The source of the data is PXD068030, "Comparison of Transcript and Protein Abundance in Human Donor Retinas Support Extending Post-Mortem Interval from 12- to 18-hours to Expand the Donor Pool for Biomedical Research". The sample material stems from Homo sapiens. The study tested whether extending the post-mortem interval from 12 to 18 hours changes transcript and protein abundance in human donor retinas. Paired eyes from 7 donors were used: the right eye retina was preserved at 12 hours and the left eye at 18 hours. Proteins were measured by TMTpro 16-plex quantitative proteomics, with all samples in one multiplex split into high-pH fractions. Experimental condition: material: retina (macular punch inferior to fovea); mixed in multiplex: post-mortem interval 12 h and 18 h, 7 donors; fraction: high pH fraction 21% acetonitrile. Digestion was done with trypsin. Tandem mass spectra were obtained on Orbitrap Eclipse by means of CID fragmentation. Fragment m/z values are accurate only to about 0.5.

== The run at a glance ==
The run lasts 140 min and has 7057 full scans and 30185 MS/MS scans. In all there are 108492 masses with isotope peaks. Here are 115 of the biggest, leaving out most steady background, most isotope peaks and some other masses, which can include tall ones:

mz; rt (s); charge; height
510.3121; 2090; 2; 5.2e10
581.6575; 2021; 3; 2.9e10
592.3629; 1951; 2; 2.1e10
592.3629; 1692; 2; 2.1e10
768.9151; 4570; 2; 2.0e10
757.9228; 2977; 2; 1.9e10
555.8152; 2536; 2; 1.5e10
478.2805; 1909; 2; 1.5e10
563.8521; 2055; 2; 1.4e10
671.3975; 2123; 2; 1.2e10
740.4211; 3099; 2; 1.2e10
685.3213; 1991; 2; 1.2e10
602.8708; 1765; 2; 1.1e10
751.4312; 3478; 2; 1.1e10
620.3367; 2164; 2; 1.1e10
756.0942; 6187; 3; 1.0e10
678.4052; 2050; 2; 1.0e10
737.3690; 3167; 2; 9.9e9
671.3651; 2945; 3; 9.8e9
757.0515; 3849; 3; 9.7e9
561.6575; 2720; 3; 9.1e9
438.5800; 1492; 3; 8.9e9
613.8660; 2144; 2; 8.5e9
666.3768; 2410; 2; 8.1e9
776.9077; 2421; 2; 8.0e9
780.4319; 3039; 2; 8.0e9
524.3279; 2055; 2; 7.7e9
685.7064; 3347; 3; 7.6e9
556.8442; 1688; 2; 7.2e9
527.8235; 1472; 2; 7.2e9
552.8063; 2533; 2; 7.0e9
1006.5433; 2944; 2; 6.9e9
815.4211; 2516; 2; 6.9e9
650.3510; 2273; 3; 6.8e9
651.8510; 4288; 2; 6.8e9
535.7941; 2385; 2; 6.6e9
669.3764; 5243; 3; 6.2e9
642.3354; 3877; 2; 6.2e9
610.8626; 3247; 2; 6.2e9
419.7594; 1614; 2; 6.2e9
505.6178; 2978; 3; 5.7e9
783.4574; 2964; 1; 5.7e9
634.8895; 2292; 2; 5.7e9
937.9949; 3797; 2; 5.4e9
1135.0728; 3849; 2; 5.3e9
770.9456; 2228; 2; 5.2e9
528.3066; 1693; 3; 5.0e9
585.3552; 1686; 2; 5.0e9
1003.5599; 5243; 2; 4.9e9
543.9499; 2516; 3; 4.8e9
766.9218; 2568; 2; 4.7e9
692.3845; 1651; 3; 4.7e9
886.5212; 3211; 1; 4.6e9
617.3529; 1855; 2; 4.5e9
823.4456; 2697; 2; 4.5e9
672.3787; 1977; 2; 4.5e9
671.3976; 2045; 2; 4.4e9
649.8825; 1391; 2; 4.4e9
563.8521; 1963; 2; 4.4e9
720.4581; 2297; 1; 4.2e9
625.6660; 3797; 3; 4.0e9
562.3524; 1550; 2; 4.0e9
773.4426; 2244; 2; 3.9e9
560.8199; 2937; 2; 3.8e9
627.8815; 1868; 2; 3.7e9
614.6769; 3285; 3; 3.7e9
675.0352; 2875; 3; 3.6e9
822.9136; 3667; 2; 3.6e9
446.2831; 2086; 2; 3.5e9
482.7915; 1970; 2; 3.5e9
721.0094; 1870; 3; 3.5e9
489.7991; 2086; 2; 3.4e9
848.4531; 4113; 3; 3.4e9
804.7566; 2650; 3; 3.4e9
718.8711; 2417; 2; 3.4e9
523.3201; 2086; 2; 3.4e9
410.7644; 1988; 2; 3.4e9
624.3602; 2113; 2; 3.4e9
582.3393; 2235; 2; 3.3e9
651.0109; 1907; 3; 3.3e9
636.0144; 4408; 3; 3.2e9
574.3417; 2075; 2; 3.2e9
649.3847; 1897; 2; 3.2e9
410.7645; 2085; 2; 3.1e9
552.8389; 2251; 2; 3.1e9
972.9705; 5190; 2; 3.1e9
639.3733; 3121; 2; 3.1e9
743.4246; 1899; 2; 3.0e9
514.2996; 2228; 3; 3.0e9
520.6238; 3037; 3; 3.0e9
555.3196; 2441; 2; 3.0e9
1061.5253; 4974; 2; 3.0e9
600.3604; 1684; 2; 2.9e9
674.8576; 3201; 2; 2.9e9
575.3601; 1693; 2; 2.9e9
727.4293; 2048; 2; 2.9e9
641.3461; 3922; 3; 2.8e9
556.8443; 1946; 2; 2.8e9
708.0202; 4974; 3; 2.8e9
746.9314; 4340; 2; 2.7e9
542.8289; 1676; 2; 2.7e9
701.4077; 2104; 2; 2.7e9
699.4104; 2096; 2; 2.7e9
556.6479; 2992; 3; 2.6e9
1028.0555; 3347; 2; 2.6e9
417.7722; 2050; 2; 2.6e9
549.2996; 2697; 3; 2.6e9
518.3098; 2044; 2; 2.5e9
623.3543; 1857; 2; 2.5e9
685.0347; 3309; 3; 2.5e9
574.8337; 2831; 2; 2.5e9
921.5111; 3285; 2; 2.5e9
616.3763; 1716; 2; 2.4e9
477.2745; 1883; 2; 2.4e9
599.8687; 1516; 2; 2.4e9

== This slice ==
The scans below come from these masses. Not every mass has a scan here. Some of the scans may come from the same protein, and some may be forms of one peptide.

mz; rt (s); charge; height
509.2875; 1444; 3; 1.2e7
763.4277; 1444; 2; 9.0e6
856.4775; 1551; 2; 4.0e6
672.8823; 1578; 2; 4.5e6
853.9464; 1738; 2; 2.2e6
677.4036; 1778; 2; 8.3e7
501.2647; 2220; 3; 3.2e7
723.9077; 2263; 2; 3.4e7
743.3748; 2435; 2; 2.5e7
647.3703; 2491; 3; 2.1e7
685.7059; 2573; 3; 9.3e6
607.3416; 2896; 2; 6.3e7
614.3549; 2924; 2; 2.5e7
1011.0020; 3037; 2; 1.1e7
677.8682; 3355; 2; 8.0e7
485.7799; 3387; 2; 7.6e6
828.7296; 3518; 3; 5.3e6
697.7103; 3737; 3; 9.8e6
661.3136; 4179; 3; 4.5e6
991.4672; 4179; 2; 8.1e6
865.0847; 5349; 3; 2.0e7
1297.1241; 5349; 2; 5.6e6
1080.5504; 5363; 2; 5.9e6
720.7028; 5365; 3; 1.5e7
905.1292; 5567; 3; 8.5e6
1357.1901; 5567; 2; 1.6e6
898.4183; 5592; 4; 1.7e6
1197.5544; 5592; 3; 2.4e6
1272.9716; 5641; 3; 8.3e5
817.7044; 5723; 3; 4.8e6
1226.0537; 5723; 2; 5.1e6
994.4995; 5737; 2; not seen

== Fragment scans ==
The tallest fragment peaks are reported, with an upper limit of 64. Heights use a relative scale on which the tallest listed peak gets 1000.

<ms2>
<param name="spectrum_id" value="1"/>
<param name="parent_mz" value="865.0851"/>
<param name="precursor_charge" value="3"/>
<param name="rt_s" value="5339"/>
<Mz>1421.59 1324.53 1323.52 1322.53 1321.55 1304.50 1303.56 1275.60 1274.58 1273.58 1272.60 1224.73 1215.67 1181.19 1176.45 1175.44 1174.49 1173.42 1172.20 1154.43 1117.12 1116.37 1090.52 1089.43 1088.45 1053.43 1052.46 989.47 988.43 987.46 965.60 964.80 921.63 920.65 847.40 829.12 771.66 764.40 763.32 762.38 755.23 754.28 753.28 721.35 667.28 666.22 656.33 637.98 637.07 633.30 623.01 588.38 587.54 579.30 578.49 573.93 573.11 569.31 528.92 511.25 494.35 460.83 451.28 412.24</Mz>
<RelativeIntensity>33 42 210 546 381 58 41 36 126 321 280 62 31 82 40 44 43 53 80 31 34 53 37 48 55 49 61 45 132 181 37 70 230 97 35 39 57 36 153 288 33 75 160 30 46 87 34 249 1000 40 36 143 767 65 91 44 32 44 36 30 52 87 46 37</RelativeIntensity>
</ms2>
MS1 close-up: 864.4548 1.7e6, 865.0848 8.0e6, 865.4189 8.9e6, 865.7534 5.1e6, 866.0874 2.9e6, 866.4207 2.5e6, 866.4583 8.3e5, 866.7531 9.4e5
Peak annotations: {"y6": 666.22, "y7 +S": 753.28, "y9 +WI": 1052.46, "y12 +PAT": 1321.55, "b3 +(+304.21)-AQE": 633.30, "b4 +E": 762.38, "b6 +PQ": 987.46, "b7++ +W": 587.54, "b8 +V": 1272.60, "b8++": 637.07, "y12-H2O": 1303.56, "y12-NH3": 1304.50, "y6 M+1": 667.28, "y7 M+1": 754.28, "b4 M+1": 763.32, "b6 M+1": 988.43, "y9 M+1": 1053.43}
Top candidate: (+304.21)-AQEEPQWVPATWISSDTESQ
Estimated probability: 0.99

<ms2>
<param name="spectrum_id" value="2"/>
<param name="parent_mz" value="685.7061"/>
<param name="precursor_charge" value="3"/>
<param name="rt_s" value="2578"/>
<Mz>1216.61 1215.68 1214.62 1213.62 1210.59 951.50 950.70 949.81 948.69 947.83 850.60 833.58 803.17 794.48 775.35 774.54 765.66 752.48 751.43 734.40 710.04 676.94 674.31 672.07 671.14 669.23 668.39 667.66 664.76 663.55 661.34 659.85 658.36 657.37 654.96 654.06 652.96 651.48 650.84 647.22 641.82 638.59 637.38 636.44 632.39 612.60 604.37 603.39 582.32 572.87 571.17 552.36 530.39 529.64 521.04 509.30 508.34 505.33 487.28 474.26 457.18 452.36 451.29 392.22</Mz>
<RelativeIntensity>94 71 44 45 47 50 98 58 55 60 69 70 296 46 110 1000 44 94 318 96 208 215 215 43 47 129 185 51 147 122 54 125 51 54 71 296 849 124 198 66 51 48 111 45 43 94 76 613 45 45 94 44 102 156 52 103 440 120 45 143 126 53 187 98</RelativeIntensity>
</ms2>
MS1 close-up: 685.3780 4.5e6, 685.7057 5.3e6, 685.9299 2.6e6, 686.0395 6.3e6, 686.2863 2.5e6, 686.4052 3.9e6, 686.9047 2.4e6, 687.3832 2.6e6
Peak annotations: {"y1 +K(+304.21)": 451.29, "y2 +G": 508.34, "y3 +E": 637.38, "y4 +N": 751.43, "y5 +V": 850.60, "b7++": 529.64, "b8++ +F": 603.39, "b9++ +V": 652.96, "b10++ +N": 710.04, "b11++ +E": 774.54, "b12++ +G": 803.17, "y4-NH3": 734.40, "y1 M+1": 452.36, "y2 M+1": 509.30, "y4 M+1": 752.48}
Top candidate: (+304.21)-HAVTDTEFVNEGK(+304.21)
Estimated probability: 0.99

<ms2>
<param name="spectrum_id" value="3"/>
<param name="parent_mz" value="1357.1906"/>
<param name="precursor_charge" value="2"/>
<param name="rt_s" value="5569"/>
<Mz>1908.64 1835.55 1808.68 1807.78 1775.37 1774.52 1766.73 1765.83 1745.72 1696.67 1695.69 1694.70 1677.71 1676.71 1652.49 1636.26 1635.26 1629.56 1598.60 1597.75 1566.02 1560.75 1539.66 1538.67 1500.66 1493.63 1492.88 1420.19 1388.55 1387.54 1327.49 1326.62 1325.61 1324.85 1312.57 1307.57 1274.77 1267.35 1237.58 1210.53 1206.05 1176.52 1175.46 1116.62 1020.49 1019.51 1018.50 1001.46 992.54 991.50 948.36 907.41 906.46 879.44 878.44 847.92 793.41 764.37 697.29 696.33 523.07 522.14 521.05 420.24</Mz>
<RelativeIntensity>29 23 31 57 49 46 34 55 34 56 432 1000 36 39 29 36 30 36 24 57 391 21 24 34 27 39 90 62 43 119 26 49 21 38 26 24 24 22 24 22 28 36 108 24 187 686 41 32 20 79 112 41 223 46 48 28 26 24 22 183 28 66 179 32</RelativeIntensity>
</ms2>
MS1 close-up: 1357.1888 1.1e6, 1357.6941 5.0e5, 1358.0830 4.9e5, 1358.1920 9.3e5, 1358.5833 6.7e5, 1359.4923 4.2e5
Peak annotations: {"y8": 948.36, "y10 +NI": 1175.46, "y12 +PD": 1387.54, "y13 +L": 1500.66, "y14 +P": 1597.75, "y15 +P": 1694.70, "y15++": 847.92, "y16 +L": 1807.78, "b1 +(+304.21)-D": 420.24, "b3 +FE": 696.33, "b4 +P": 793.41, "b5 +L": 906.46, "b6 +L": 1019.51, "b7 +P": 1116.62, "b9 +PL": 1326.62, "b11 +PD": 1538.67, "b13 +NI": 1765.83, "y15-H2O": 1676.71, "b6-H2O": 1001.46, "a5": 878.44, "a6": 991.50, "b3 M+1": 697.29, "b5 M+1": 907.41, "b6 M+1": 1020.49, "y10 M+1": 1176.52, "b9 M+1": 1327.49, "y12 M+1": 1388.55, "b11 M+1": 1539.66, "y14 M+1": 1598.60, "y15 M+1": 1695.69, "b13 M+1": 1766.73, "y16 M+1": 1808.68}
Top candidate: (+304.21)-DFEPLLPPLPDNIPESEEAMR
Estimated probability: 0.99

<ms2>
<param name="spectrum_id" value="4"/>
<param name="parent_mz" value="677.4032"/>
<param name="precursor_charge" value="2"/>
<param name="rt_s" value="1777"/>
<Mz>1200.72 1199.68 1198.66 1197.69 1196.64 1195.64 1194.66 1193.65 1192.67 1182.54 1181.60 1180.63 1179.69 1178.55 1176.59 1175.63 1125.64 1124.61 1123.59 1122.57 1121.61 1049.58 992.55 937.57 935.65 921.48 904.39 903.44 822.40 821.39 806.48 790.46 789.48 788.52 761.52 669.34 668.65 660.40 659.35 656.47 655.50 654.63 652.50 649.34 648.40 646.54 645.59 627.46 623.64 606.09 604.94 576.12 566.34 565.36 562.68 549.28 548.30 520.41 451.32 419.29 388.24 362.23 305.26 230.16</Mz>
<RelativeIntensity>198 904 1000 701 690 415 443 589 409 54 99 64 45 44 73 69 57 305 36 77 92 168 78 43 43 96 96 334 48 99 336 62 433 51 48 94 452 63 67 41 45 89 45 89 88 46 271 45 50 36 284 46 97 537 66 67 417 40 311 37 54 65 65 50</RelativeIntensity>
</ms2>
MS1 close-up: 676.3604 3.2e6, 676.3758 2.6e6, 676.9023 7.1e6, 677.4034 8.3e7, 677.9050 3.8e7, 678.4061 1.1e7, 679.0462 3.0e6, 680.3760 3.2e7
Peak annotations: {"y1 +K(+304.21)": 451.32, "y2 +N": 565.36, "y4 +QI": 806.48, "y5 +E": 935.65, "y6 +G": 992.55, "b1 +(+304.21)-G": 362.23, "b2 +G": 419.29, "b3 +E": 548.30, "b5 +QI": 789.48, "b6 +N": 903.44, "y4-H2O": 788.52, "b4-NH3": 659.35, "a3": 520.41, "a4": 648.40, "a5": 761.52, "precursor-H2O++": 668.65, "precursor-NH3++": 669.34, "b3 M+1": 549.28, "y2 M+1": 566.34, "b5 M+1": 790.46, "b6 M+1": 904.39}
Top candidate: (+304.21)-GGEQINK(+304.21)
Estimated probability: 0.55
Alternative assignments: none of these, 0.45

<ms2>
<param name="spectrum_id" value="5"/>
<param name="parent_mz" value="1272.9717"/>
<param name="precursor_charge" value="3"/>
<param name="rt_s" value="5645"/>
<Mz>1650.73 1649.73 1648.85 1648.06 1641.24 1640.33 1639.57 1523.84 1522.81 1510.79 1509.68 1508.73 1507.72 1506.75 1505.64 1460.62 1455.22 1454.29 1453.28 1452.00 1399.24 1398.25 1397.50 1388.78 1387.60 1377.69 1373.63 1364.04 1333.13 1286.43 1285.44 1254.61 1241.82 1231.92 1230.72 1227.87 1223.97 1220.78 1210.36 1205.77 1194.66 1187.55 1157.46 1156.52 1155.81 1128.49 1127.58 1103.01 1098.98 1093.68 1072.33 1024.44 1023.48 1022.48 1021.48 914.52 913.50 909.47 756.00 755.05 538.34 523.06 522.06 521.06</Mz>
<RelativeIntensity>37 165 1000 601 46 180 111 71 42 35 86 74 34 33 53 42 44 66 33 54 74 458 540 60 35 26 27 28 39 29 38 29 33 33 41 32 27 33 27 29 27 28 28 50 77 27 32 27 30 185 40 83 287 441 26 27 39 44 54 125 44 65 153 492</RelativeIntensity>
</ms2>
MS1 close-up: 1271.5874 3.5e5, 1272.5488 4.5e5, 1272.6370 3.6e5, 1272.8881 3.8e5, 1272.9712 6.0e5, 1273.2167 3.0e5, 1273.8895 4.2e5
Peak annotations: {"y2 +SK(+304.21)": 538.34, "y5 +FEV": 913.50, "y11": 1508.73, "y11++": 755.05, "y22++": 1397.50, "b6": 909.47, "b7 +I": 1022.48, "b11": 1505.64, "b27++": 1639.57, "y5 M+1": 914.52, "b7 M+1": 1023.48, "b11 M+1": 1506.75}
Top candidate: (+304.21)-SGDMTLIPEQEPMEIDSEPGVENVFEVSK(+304.21) via the M+2 peak
Estimated probability: 0.30
Alternative assignments: (+304.21)-SGDMTLIPEQEPMEIDSEPGVEN(+0.98)VFEVSK(+304.21) via the M+1 peak, 0.25; none of these, 0.45

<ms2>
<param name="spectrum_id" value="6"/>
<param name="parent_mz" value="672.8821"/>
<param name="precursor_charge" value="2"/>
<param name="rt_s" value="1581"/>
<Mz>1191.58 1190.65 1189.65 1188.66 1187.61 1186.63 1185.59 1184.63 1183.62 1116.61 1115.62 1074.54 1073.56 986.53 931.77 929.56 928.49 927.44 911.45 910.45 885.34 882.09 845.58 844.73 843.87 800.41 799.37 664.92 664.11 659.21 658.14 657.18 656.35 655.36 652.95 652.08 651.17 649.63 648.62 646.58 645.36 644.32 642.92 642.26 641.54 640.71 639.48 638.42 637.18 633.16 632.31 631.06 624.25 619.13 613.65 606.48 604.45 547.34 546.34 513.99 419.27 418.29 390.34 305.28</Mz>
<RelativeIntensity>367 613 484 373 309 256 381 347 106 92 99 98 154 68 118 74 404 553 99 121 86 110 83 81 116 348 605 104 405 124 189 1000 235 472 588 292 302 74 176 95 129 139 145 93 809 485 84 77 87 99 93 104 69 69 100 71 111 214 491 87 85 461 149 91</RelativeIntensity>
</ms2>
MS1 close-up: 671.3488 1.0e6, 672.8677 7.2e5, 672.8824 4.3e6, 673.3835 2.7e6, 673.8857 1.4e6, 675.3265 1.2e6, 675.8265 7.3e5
Peak annotations: {"y6": 631.06, "y8 +PA": 799.37, "y9 +Q": 927.44, "b1 +(+304.21)-I": 418.29, "b2 +Q": 546.34, "b6": 885.34, "b7 +T": 986.53, "b8 +S": 1073.56, "y9-NH3": 910.45, "a1": 390.34, "precursor-H2O++": 664.11, "b1 M+1": 419.27, "b2 M+1": 547.34, "y8 M+1": 800.41, "y9 M+1": 928.49, "b8 M+1": 1074.54}
Top candidate: (+304.21)-IQPAGNTSPR
Estimated probability: 0.99

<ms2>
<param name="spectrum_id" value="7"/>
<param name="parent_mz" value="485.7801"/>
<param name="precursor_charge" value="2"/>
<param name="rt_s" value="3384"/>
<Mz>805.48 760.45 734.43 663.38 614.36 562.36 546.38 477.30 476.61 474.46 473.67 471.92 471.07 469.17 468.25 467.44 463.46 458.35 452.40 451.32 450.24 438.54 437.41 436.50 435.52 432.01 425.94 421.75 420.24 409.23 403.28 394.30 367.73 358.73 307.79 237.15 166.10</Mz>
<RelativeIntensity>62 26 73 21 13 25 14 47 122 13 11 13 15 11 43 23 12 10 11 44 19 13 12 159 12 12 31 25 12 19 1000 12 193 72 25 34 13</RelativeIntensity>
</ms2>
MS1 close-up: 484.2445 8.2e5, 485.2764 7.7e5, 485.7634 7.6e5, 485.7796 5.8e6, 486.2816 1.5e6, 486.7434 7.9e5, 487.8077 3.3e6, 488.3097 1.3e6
Peak annotations: {"y1 +F": 166.10, "y2 +A": 237.15, "b3 +(+304.21)-SAV": 562.36, "b4 +T": 663.38, "b5 +A": 734.43, "b6 +A": 805.48, "precursor-H2O++": 476.61}
Top candidate: (+304.21)-SAVTAAF
Estimated probability: 0.99

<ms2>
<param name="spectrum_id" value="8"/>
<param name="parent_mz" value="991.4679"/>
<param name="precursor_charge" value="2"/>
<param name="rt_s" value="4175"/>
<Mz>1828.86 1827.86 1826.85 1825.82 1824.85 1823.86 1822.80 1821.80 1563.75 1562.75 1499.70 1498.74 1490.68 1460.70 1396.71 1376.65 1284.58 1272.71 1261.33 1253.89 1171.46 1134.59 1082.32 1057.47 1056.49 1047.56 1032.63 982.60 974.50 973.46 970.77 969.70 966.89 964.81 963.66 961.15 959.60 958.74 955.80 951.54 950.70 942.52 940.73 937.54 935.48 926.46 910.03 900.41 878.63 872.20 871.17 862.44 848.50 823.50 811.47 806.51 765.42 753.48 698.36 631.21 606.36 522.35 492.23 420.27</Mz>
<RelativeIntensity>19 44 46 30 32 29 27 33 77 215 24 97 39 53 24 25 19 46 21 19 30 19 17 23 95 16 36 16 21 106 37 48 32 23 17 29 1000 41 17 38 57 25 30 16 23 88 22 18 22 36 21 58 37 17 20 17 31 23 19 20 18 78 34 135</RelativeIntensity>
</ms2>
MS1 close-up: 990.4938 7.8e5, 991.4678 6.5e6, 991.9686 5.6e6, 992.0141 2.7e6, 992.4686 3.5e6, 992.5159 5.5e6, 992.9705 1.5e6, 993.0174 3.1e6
Peak annotations: {"y4": 522.35, "y7 +PND": 848.50, "y8 +S": 935.48, "y11 +FFM(+15.99)": 1376.65, "y13 +GE": 1562.75, "b1 +(+304.21)-N(+0.98)": 420.27, "b3 +GE": 606.36, "b6 +FFM(+15.99)": 1047.56, "b7 +S": 1134.59, "b10 +PND": 1460.70, "y13 M+1": 1563.75}
Top candidate: (+304.21)-N(+0.98)GEFFM(+15.99)SPNDFVTR
Estimated probability: 0.99

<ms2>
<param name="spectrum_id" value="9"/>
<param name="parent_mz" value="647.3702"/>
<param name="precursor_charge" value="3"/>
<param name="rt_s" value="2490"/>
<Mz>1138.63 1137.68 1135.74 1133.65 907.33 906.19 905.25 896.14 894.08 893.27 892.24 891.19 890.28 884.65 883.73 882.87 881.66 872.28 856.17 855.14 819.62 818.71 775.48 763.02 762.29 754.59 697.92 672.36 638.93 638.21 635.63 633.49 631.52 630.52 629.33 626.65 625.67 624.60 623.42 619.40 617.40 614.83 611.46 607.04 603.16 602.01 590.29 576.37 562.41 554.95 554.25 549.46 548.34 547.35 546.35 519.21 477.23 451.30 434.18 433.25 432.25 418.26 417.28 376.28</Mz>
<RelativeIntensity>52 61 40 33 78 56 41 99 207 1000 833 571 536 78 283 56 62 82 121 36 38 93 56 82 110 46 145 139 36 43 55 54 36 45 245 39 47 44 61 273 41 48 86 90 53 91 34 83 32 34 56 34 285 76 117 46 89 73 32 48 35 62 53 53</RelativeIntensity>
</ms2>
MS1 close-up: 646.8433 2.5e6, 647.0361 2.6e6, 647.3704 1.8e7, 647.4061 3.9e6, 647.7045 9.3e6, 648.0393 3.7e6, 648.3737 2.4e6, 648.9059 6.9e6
Peak annotations: {"y10++": 754.59, "b1 +(+304.21)-Q": 433.25, "b3 +IA": 617.40, "b6++ +SEK(+304.21)": 633.49, "b8++ +EE": 762.29, "b10++ +IE": 883.73, "y4 or b2": 546.35, "y9++ or b7++": 697.92}
Top candidate: (+304.21)-QIASEK(+304.21)EEIER
Estimated probability: 0.90

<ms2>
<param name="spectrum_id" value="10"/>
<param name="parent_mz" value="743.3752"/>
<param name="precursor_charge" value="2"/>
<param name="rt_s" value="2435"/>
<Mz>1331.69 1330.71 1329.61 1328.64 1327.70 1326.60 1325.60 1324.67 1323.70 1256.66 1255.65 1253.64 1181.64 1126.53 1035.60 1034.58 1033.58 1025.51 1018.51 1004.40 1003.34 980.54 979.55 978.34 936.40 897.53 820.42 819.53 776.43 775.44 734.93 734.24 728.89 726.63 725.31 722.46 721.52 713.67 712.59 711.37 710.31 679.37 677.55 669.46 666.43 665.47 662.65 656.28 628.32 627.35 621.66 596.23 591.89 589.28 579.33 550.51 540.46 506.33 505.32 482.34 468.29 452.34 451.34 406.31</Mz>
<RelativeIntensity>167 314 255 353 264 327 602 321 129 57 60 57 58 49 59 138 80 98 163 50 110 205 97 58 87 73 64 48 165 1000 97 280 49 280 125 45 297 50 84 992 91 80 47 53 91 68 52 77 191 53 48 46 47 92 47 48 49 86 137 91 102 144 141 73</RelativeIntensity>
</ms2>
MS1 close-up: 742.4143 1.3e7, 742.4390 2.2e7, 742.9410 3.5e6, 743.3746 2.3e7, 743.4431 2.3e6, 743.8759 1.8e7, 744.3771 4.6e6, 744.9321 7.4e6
Peak annotations: {"y6": 589.28, "y7 +W": 775.44, "y9 +QD": 1018.51, "b1 +(+304.21)-Y": 468.29, "b2 +Q": 596.23, "b3 +D": 711.37, "b4 +W": 897.53, "b6 +GA": 1025.51, "b7 +T": 1126.53, "b2-NH3": 579.33, "b5-H2O": 936.40, "precursor-H2O++": 734.24, "y7 M+1": 776.43}
Top candidate: (+304.21)-YQDWGATNAR
Estimated probability: 0.99

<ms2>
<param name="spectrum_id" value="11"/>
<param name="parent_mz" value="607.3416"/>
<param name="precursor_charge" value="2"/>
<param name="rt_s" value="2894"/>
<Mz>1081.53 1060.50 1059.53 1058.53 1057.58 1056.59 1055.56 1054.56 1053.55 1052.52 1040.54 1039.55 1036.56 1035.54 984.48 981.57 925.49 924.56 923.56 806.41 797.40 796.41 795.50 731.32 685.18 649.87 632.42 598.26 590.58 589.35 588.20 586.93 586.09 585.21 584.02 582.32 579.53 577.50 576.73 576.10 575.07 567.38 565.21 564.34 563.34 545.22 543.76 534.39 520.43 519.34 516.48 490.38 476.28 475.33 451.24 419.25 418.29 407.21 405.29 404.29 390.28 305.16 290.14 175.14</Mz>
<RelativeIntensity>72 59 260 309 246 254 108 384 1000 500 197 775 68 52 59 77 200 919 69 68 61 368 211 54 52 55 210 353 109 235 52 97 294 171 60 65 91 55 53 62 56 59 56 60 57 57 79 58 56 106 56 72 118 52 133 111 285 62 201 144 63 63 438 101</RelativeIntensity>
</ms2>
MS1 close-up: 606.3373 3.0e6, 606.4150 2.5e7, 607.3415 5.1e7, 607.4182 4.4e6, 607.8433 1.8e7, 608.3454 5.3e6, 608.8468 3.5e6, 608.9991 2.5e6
Peak annotations: {"y1 +R": 175.14, "y2 +D": 290.14, "y4 +YE": 582.32, "y6 +TL": 796.41, "b1 +(+304.21)-I": 418.29, "b2 +T": 519.34, "b3 +L": 632.42, "b4 +Y": 795.50, "b5 +E": 924.56, "b6 +D": 1039.55, "y4-H2O": 564.34, "a1": 390.28, "precursor-H2O++": 598.26, "y6 M+1": 797.40, "b5 M+1": 925.49, "b6 M+1": 1040.54}
Top candidate: (+304.21)-ITLYEDR
Estimated probability: 0.85
Alternative assignments: (+304.21)-ITIYEDR, 0.15

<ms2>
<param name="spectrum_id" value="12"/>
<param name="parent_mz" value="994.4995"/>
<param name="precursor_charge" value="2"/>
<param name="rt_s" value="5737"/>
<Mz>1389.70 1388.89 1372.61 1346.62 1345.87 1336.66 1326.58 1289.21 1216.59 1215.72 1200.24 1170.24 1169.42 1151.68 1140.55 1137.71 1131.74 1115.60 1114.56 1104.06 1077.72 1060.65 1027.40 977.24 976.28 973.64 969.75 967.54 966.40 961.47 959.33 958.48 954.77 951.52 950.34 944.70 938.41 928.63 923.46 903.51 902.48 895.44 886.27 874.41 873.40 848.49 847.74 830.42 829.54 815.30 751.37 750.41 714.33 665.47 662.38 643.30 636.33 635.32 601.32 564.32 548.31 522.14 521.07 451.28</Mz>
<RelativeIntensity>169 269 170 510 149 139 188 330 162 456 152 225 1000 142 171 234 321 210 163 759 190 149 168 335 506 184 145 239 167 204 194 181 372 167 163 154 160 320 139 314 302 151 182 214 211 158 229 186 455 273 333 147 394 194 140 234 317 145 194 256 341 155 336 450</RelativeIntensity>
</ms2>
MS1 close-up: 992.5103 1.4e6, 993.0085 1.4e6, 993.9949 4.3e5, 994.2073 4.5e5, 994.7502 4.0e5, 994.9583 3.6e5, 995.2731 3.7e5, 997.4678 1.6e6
Peak annotations: no assignments
Top candidate: unknown

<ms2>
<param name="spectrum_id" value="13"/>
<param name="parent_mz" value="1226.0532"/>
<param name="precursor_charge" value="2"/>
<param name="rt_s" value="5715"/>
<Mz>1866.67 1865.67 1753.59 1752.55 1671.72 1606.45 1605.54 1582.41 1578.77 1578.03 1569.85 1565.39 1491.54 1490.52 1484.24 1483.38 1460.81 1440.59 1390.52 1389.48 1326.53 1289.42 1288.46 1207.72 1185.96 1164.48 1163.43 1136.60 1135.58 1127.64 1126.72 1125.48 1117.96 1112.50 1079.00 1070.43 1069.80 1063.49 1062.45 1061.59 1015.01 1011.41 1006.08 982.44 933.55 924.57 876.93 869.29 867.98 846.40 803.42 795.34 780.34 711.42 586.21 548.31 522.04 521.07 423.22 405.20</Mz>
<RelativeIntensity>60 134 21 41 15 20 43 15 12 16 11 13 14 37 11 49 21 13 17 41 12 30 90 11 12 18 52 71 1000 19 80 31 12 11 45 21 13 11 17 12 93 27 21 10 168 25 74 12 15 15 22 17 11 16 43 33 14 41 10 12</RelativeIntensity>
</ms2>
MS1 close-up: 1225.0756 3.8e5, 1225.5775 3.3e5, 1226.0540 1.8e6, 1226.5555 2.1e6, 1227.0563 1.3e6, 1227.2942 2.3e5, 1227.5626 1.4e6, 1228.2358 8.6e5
Peak annotations: {"y4": 586.21, "y9": 1163.43, "b2 +(+304.21)-NE": 548.31, "b6": 1011.41, "b7 +N": 1125.48, "b8 +Y": 1288.46, "b9 +T": 1389.48, "b10 +T": 1490.52, "b11 +D": 1605.54, "b12 +F": 1752.55, "b13 +I": 1865.67, "b16++ +YQL": 1135.58, "y9 M+1": 1164.48, "b8 M+1": 1289.42, "b9 M+1": 1390.52, "b10 M+1": 1491.54, "b11 M+1": 1606.45, "b12 M+1": 1753.59, "b13 M+1": 1866.67}
Top candidate: (+304.21)-NESC(+57.02)SENYTTDFIYQLY
Estimated probability: 0.99

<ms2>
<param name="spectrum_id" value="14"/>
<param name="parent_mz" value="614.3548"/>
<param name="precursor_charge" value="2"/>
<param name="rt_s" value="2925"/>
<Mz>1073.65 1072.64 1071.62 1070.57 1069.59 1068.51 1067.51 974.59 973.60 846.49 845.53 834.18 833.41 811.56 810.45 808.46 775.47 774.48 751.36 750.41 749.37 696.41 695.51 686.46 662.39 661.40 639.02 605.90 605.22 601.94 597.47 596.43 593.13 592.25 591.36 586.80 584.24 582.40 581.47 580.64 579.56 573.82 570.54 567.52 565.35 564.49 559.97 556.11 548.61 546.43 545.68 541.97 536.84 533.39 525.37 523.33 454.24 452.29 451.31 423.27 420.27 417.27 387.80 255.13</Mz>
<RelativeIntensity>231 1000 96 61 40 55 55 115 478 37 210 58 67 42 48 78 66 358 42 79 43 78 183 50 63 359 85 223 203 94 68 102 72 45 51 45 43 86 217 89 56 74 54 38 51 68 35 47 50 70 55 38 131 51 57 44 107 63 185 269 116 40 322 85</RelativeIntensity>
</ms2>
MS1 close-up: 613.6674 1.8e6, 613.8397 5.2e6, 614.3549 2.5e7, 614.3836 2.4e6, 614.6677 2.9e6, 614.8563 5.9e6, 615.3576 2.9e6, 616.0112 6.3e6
Peak annotations: {"y2 +VH": 255.13, "y4 +AQ": 454.24, "y7 +GAL": 695.51, "y8 +L": 808.46, "b1 +(+304.21)-D": 420.27, "b2 +L": 533.39, "b4 +GA": 661.40, "b5 +L": 774.48, "b6 +A": 845.53, "b7 +Q": 973.60, "b8 +V": 1072.64, "precursor-H2O++": 605.22, "b4 M+1": 662.39, "y7 M+1": 696.41, "b5 M+1": 775.47, "b6 M+1": 846.49, "b7 M+1": 974.59, "b8 M+1": 1073.65}
Top candidate: (+304.21)-DLGALAQVH
Estimated probability: 0.50
Alternative assignments: (+304.21)-DIGAIAQVH, 0.50

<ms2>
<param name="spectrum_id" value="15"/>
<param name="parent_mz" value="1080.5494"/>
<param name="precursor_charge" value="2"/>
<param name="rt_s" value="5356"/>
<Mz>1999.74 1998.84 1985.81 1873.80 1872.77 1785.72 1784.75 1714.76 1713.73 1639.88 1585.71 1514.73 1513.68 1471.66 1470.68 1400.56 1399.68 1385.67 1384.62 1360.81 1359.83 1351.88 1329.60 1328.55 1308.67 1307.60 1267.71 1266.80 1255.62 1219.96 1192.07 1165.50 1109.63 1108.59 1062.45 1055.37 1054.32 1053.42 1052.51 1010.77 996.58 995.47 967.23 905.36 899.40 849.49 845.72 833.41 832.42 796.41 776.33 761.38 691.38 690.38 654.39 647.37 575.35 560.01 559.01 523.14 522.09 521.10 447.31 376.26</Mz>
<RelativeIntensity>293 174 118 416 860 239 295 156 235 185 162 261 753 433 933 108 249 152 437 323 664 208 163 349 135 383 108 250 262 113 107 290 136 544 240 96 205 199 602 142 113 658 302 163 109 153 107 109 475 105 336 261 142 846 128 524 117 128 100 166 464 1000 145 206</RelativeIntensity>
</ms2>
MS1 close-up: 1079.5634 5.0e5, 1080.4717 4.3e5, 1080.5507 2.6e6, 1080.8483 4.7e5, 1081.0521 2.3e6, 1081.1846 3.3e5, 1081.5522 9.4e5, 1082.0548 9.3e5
Peak annotations: {"y5": 647.37, "y6 +E": 776.33, "y7 +E": 905.36, "y8 +F": 1052.51, "y9 +I": 1165.50, "y10 +Y": 1328.55, "y11 +A": 1399.68, "y12 +A": 1470.68, "y13 +D": 1585.71, "y15 +GA": 1713.73, "y16 +A": 1784.75, "b1 +(+304.21)-A": 376.26, "b2 +A": 447.31, "b4 +GA": 575.35, "b5 +D": 690.38, "b6 +A": 761.38, "b7 +A": 832.42, "b8 +Y": 995.47, "b9 +I": 1108.59, "b10 +F": 1255.62, "b11 +E": 1384.62, "b12 +E": 1513.68, "b15 +PFD": 1872.77, "b16 +I": 1985.81, "b5 M+1": 691.38, "b7 M+1": 833.41, "b8 M+1": 996.58, "y8 M+1": 1053.42, "b9 M+1": 1109.63, "y10 M+1": 1329.60, "b11 M+1": 1385.67, "y11 M+1": 1400.56, "y12 M+1": 1471.66, "b12 M+1": 1514.73, "y15 M+1": 1714.76, "y16 M+1": 1785.72, "b15 M+1": 1873.80}
Top candidate: (+304.21)-AAGADAAYIFEEPFDIR
Estimated probability: 0.99

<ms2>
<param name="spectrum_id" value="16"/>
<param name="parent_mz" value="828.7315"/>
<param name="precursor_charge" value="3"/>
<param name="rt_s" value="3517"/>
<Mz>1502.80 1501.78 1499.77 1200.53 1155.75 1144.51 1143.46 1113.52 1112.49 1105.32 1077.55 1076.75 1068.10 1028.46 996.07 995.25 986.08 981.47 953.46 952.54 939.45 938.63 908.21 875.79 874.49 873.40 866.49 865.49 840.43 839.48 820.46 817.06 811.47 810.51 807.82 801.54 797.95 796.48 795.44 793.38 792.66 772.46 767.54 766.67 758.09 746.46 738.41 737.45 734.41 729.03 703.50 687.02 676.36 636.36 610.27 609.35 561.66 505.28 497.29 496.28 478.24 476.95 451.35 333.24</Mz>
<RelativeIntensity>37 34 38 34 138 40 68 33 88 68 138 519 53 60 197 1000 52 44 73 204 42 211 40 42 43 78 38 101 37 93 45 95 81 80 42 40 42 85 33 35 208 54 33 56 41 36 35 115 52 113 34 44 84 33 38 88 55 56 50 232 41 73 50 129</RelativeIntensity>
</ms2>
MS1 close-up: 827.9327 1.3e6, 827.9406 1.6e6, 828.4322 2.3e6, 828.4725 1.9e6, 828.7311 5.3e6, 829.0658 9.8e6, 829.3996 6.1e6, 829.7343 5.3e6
Peak annotations: {"y3 +GTR": 333.24, "y4 +Y": 496.28, "y5 +L": 609.35, "y6 +Q": 737.45, "y7 +Q": 865.49, "y8 +Y": 1028.46, "y9 +D": 1143.46, "y10++ +Q": 636.36, "y11++ +T": 687.02, "b3 +(+304.21)-NQE": 676.36, "b4 +Y": 839.48, "b5 +I": 952.54, "b6 +C(+57.02)": 1112.49, "b9++ +TQD": 729.03, "b10++ +Y": 810.51, "b12++ +QQ": 938.63, "b13++ +L": 995.25, "b14++ +Y": 1076.75, "b16++ +GT": 1155.75, "y4-H2O": 478.24, "b13-H2O++": 986.08, "a4": 811.47, "y4 M+1": 497.29, "y5 M+1": 610.27, "y6 M+1": 738.41, "b4 M+1": 840.43, "y7 M+1": 866.49, "b5 M+1": 953.46, "b6 M+1": 1113.52, "y9 M+1": 1144.51}
Top candidate: (+304.21)-NQEYIC(+57.02)TQDYQQLYGTR
Estimated probability: 0.99

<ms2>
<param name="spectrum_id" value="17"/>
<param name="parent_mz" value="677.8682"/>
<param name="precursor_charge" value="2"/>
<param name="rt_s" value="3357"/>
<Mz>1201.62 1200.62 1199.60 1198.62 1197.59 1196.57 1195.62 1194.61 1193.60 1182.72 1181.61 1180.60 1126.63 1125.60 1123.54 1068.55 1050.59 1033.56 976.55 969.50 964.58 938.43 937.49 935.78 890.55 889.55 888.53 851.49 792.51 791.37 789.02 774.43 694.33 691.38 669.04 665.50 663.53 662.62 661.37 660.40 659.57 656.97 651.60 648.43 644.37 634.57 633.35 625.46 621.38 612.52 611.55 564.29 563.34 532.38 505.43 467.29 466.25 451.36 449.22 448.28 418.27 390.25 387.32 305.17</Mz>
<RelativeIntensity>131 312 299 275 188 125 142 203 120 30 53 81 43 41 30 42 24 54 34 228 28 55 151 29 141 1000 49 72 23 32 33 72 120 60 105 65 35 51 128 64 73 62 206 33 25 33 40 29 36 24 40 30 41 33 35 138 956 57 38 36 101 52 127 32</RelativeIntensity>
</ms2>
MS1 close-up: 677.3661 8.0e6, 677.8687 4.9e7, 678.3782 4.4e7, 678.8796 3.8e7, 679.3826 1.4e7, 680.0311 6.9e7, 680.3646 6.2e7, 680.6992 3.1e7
Peak annotations: {"y4": 466.25, "y6 +LD": 694.33, "y8 +NE": 937.49, "b1 +(+304.21)-I": 418.27, "b2 +N": 532.38, "b3 +E": 661.37, "b4 +L": 774.43, "b5 +D": 889.55, "b6 +S": 976.55, "b7 +G": 1033.56, "b8 +F": 1180.60, "y2-NH3": 305.17, "y4-H2O": 448.28, "y4-NH3": 449.22, "y5-H2O": 563.34, "b3-NH3": 644.37, "a1": 390.25, "a3": 633.35, "precursor-H2O++": 669.04, "y4 M+1": 467.29, "b5 M+1": 890.55, "y8 M+1": 938.43, "b8 M+1": 1181.61}
Top candidate: (+304.21)-INELDSGFR
Estimated probability: 0.99

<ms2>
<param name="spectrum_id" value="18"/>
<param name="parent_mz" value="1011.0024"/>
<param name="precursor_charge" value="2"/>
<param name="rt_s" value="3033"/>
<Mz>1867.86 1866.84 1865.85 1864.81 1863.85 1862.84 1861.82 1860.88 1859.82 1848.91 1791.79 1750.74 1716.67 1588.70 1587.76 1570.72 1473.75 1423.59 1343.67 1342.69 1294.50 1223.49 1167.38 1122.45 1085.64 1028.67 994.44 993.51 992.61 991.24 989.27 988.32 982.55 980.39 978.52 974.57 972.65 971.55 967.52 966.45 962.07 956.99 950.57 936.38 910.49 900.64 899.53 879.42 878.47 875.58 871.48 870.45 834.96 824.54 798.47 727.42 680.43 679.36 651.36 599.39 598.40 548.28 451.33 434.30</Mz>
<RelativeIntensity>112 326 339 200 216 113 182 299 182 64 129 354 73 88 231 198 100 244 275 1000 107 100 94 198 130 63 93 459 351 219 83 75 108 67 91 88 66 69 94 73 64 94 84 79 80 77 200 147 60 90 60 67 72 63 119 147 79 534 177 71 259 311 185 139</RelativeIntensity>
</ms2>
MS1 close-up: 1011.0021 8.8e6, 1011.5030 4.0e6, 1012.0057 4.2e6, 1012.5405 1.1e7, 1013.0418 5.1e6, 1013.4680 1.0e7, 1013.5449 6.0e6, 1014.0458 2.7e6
Peak annotations: {"y1 +K(+304.21)": 451.33, "y2 +F": 598.40, "y3 +E": 727.42, "y4 +A": 798.47, "y5 +T": 899.53, "y6 +E": 1028.67, "y7 +G": 1085.64, "y9 +PC(+57.02)": 1342.69, "y10 +M": 1473.75, "y11 +N": 1587.76, "b1 +(+304.21)-E": 434.30, "b2 +N": 548.28, "b3 +M": 679.36, "b5 +PC(+57.02)": 936.38, "b6 +G": 993.51, "b7 +E": 1122.45, "b8 +T": 1223.49, "b9 +A": 1294.50, "b10 +E": 1423.59, "b11 +F": 1570.72, "a3": 651.36, "y2 M+1": 599.39, "b3 M+1": 680.43, "y5 M+1": 900.64, "b6 M+1": 994.44, "y9 M+1": 1343.67, "y11 M+1": 1588.70}
Top candidate: (+304.21)-ENMPC(+57.02)GETAEFK(+304.21)
Estimated probability: 0.99

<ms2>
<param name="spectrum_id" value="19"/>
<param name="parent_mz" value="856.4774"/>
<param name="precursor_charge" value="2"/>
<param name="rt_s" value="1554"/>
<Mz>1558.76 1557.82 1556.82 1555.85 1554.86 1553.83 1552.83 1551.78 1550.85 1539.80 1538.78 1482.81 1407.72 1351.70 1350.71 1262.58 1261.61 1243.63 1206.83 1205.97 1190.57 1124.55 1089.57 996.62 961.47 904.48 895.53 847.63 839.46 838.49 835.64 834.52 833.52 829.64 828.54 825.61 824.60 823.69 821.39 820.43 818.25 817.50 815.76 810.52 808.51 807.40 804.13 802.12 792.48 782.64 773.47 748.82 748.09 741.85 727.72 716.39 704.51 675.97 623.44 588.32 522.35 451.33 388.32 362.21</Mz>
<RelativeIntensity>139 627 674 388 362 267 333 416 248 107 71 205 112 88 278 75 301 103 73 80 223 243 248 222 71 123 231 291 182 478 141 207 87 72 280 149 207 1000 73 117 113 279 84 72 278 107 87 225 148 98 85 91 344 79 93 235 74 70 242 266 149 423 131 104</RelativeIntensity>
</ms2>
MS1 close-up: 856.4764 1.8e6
Peak annotations: {"y1 +K(+304.21)": 451.33, "y2 +A": 522.35, "y3 +T": 623.44, "y5 +GQ": 808.51, "y6 +S": 895.53, "y7 +T": 996.62, "y8 +Q": 1124.55, "y10 +PE": 1350.71, "y10++": 675.97, "b1 +(+304.21)-G": 362.21, "b3 +PE": 588.32, "b4 +Q": 716.39, "b5 +T": 817.50, "b6 +S": 904.48, "b7 +G": 961.47, "b8 +Q": 1089.57, "b9 +T": 1190.57, "b10 +A": 1261.61, "b10-H2O": 1243.63, "precursor-H2O++": 847.63, "b10 M+1": 1262.58, "y10 M+1": 1351.70}
Top candidate: (+304.21)-GPEQTSGQTAK(+304.21)
Estimated probability: 0.99

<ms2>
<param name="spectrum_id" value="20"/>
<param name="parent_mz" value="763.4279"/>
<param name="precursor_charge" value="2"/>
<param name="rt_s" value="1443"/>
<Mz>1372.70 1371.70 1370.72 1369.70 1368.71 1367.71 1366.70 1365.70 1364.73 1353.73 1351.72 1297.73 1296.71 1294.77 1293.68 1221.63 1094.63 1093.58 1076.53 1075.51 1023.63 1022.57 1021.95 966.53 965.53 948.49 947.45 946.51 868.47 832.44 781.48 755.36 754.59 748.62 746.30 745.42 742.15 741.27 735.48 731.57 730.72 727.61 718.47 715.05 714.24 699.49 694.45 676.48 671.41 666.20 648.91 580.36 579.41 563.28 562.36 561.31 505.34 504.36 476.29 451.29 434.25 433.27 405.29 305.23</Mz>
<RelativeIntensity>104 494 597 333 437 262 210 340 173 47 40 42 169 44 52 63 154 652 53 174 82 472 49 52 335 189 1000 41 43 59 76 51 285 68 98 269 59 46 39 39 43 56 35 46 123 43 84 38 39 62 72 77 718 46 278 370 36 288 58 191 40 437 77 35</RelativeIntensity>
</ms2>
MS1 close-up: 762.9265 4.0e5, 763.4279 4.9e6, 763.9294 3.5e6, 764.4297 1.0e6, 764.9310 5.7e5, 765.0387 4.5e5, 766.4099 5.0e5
Peak annotations: {"y1 +K(+304.21)": 451.29, "y2 +Q": 579.41, "y3 +D": 694.45, "y4 +S": 781.48, "y5 +S": 868.47, "y6 +P": 965.53, "y7 +G": 1022.57, "y8 +A": 1093.58, "b1 +(+304.21)-Q": 433.27, "b2 +A": 504.36, "b3 +G": 561.31, "b5 +PS": 745.42, "b6 +S": 832.44, "b7 +D": 947.45, "b8 +Q": 1075.51, "y3-H2O": 676.48, "a1": 405.29, "a2": 476.29, "precursor-H2O++": 754.59, "b2 M+1": 505.34, "y2 M+1": 580.36, "b5 M+1": 746.30, "y6 M+1": 966.53, "y7 M+1": 1023.63, "y8 M+1": 1094.63}
Top candidate: (+304.21)-QAGPSSDQK(+304.21)
Estimated probability: 0.99

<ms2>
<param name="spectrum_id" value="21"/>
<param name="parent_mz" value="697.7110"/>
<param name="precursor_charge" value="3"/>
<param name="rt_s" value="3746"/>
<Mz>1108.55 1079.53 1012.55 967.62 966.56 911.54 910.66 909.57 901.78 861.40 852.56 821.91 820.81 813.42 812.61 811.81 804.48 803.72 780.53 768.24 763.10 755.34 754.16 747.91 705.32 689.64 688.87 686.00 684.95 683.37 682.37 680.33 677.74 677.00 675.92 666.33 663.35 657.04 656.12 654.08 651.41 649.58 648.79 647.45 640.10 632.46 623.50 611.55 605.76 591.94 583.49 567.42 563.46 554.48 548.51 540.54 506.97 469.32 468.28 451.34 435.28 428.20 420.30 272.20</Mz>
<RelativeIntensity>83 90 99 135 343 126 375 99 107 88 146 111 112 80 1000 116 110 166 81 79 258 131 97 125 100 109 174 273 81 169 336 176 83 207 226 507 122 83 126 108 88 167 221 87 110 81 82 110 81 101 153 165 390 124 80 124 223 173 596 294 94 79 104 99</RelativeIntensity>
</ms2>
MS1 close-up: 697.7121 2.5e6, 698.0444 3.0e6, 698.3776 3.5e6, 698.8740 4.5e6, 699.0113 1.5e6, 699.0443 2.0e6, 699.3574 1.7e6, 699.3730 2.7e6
Peak annotations: {"y2 +PR": 272.20, "y4 +PV": 468.28, "y5 +V": 567.42, "y6 +D": 682.37, "y8 +GI": 852.56, "y9 +G": 909.57, "y10 +G": 966.56, "y11++ +I": 540.54, "b4": 768.24, "b5++ +S": 428.20, "b6 +R(+0.98)": 1012.55, "b6++": 506.97, "b7++ +I": 563.46, "b8++ +G": 591.94, "b10++ +GG": 648.79, "b11++ +I": 705.32, "b12++ +D": 763.10, "b13++ +V": 812.61, "b15++ +PV": 910.66, "y4-NH3": 451.34, "b7-NH3": 1108.55, "y4 M+1": 469.32, "y10 M+1": 967.62}
Top candidate: (+304.21)-NEYGSR(+0.98)IGGGIDVPVPR
Estimated probability: 0.55
Alternative assignments: (+304.21)-N(+0.98)EYGSRIGGGIDVPVPR, 0.35

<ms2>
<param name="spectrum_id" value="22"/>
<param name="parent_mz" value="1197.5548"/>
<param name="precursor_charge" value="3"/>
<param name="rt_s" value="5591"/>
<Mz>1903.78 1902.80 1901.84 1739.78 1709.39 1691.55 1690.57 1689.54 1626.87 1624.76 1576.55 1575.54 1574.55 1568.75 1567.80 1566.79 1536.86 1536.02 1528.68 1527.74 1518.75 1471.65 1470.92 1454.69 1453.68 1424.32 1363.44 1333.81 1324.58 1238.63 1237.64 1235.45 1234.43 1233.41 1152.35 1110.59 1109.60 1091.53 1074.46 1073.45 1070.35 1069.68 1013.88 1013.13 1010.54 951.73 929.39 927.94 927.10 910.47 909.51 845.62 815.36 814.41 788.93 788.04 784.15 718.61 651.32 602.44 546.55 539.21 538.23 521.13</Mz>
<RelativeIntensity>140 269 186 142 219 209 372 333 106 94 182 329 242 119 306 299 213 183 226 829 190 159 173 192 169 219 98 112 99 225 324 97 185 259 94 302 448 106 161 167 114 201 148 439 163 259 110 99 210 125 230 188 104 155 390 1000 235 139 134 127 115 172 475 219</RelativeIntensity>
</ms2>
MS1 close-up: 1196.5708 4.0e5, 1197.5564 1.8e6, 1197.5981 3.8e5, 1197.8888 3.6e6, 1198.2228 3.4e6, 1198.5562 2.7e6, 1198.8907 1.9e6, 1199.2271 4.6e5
Peak annotations: {"y4": 538.23, "y5 +I": 651.32, "y6 +Y": 814.41, "y7 +D": 929.39, "y9 +GS": 1073.45, "y10 +C(+57.02)": 1233.41, "y13 +PDE": 1574.55, "y13++": 788.04, "y14 +D": 1689.54, "y14++": 845.62, "y15++ +Y": 927.10, "y17++ +GD": 1013.13, "y18++ +L": 1069.68, "b3 +(+304.21)-ALL": 602.44, "b6 +GSY": 909.51, "b7 +T": 1010.54, "b8 +V": 1109.60, "b9 +Q": 1237.64, "b10 +S": 1324.58, "b11 +E": 1453.68, "b12 +L": 1566.79, "b15 +GDY": 1901.84, "b15++": 951.73, "b24++": 1470.92, "y4-NH3": 521.13, "b8-H2O": 1091.53, "y4 M+1": 539.21, "y6 M+1": 815.36, "b6 M+1": 910.47, "b8 M+1": 1110.59, "y10 M+1": 1234.43, "b9 M+1": 1238.63, "b12 M+1": 1567.80, "y14 M+1": 1690.57, "b15 M+1": 1902.80}
Top candidate: (+304.21)-ALLGSYTVQSELGDYDPDEC(+57.02)GSDYISEFR
Estimated probability: 0.99

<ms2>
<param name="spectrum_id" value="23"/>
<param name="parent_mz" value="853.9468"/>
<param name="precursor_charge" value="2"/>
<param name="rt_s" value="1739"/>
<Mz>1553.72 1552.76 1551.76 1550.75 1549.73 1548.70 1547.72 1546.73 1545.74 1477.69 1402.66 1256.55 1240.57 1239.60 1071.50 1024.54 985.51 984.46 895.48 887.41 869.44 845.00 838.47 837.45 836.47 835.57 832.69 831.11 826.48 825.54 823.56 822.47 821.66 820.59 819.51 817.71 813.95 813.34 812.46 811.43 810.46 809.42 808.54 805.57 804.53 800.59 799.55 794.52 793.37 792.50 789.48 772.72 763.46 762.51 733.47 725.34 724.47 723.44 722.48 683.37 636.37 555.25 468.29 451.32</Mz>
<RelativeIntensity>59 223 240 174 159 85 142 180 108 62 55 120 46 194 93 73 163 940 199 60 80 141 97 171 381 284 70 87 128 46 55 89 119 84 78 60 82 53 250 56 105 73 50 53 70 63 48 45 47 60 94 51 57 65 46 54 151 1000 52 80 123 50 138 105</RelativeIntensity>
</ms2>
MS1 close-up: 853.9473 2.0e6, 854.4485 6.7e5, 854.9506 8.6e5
Peak annotations: {"y1 +K(+304.21)": 451.32, "y3 +GQ": 636.37, "y4 +S": 723.44, "y5 +N(+0.98)": 838.47, "y6 +G": 895.48, "y7 +E": 1024.54, "y9 +SQ": 1239.60, "b1 +(+304.21)-Y": 468.29, "b2 +S": 555.25, "b3 +Q": 683.37, "b4 +E": 812.46, "b5 +G": 869.44, "b6 +N(+0.98)": 984.46, "b7 +S": 1071.50, "b9 +GQ": 1256.55, "precursor-H2O++": 845.00, "y4 M+1": 724.47, "b4 M+1": 813.34, "b6 M+1": 985.51, "y9 M+1": 1240.57}
Top candidate: (+304.21)-YSQEGN(+0.98)SGQK(+304.21)
Estimated probability: 0.99

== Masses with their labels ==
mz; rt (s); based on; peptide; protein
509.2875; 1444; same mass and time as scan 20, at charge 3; (+304.21)-QAGPSSDQK(+304.21); TAMM41
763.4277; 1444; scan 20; (+304.21)-QAGPSSDQK(+304.21); TAMM41
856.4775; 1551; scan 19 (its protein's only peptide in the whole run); (+304.21)-GPEQTSGQTAK(+304.21); BOD1L1 (rests on one peptide)
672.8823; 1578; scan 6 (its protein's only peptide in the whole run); (+304.21)-IQPAGNTSPR; CSNK1E (rests on one peptide)
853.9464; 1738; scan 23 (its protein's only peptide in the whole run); (+304.21)-YSQEGN(+0.98)SGQK(+304.21); RBM12B (rests on one peptide)
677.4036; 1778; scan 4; (+304.21)-GGEQINK(+304.21) (uncertain); KHSRP, if the peptide is right
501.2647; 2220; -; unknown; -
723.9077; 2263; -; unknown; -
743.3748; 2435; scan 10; (+304.21)-YQDWGATNAR; CRYGD
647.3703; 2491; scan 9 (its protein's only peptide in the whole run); (+304.21)-QIASEK(+304.21)EEIER; RALBP1 (rests on one peptide)
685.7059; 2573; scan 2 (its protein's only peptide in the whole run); (+304.21)-HAVTDTEFVNEGK(+304.21); CRYBG3 (rests on one peptide)
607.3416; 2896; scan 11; (+304.21)-ITLYEDR; CRYGD (or a close relative)
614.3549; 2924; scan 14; (+304.21)-DLGALAQVH (I or L uncertain); DPYSL2 (or a close relative)
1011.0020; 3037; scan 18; (+304.21)-ENMPC(+57.02)GETAEFK(+304.21); OXR1
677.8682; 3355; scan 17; (+304.21)-INELDSGFR; TSN
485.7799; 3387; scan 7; (+304.21)-SAVTAAF; TAMM41
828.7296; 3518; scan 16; (+304.21)-NQEYIC(+57.02)TQDYQQLYGTR; ABLIM3
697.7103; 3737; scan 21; (+304.21)-NEYGSR(+0.98)IGGGIDVPVPR (site uncertain); KHSRP
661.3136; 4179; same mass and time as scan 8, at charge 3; (+304.21)-N(+0.98)GEFFM(+15.99)SPNDFVTR; SLC25A13
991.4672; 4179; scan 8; (+304.21)-N(+0.98)GEFFM(+15.99)SPNDFVTR; SLC25A13
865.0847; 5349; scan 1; (+304.21)-AQEEPQWVPATWISSDTESQ; MPP4
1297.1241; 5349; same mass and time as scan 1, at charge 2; (+304.21)-AQEEPQWVPATWISSDTESQ; MPP4
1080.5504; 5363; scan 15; (+304.21)-AAGADAAYIFEEPFDIR; PFKP
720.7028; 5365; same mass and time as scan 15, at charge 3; (+304.21)-AAGADAAYIFEEPFDIR; PFKP
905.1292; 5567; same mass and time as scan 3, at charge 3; (+304.21)-DFEPLLPPLPDNIPESEEAMR; MPP4
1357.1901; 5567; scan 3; (+304.21)-DFEPLLPPLPDNIPESEEAMR; MPP4
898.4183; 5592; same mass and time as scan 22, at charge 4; (+304.21)-ALLGSYTVQSELGDYDPDEC(+57.02)GSDYISEFR; EPB41L3
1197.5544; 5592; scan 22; (+304.21)-ALLGSYTVQSELGDYDPDEC(+57.02)GSDYISEFR; EPB41L3
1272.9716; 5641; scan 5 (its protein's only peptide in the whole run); (+304.21)-SGDMTLIPEQEPMEIDSEPGVENVFEVSK(+304.21) via the M+2 peak (only a guess); BOD1L1, if the peptide is right (rests on one peptide)
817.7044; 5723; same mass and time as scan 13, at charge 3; (+304.21)-NESC(+57.02)SENYTTDFIYQLY; PFKP
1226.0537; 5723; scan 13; (+304.21)-NESC(+57.02)SENYTTDFIYQLY; PFKP
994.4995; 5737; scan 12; unknown; -

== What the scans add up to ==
- Scans 1 and 3: 2 peptides of MAGUK p55 subfamily member 4 (MPP4, Q96JB8). These scans cover residues 133-153 and 618-637 of its 637 residues.
- Scans 7 and 20: 2 peptides of Phosphatidate cytidylyltransferase, mitochondrial (TAMM41, Q96BW9). These scans cover residues 37-45 and 159-165 of its 452 residues.
- Scans 10 and 11: 2 peptides of Gamma-crystallin D (CRYGD, P07320). These scans cover residues 4-10 and 154-163 of its 174 residues. 1 of the peptides could also come from a close relative.
- Scans 13 and 15: 2 peptides of ATP-dependent 6-phosphofructokinase, platelet type (PFKP, Q01813). These scans cover residues 597-613 and 638-654 of its 784 residues.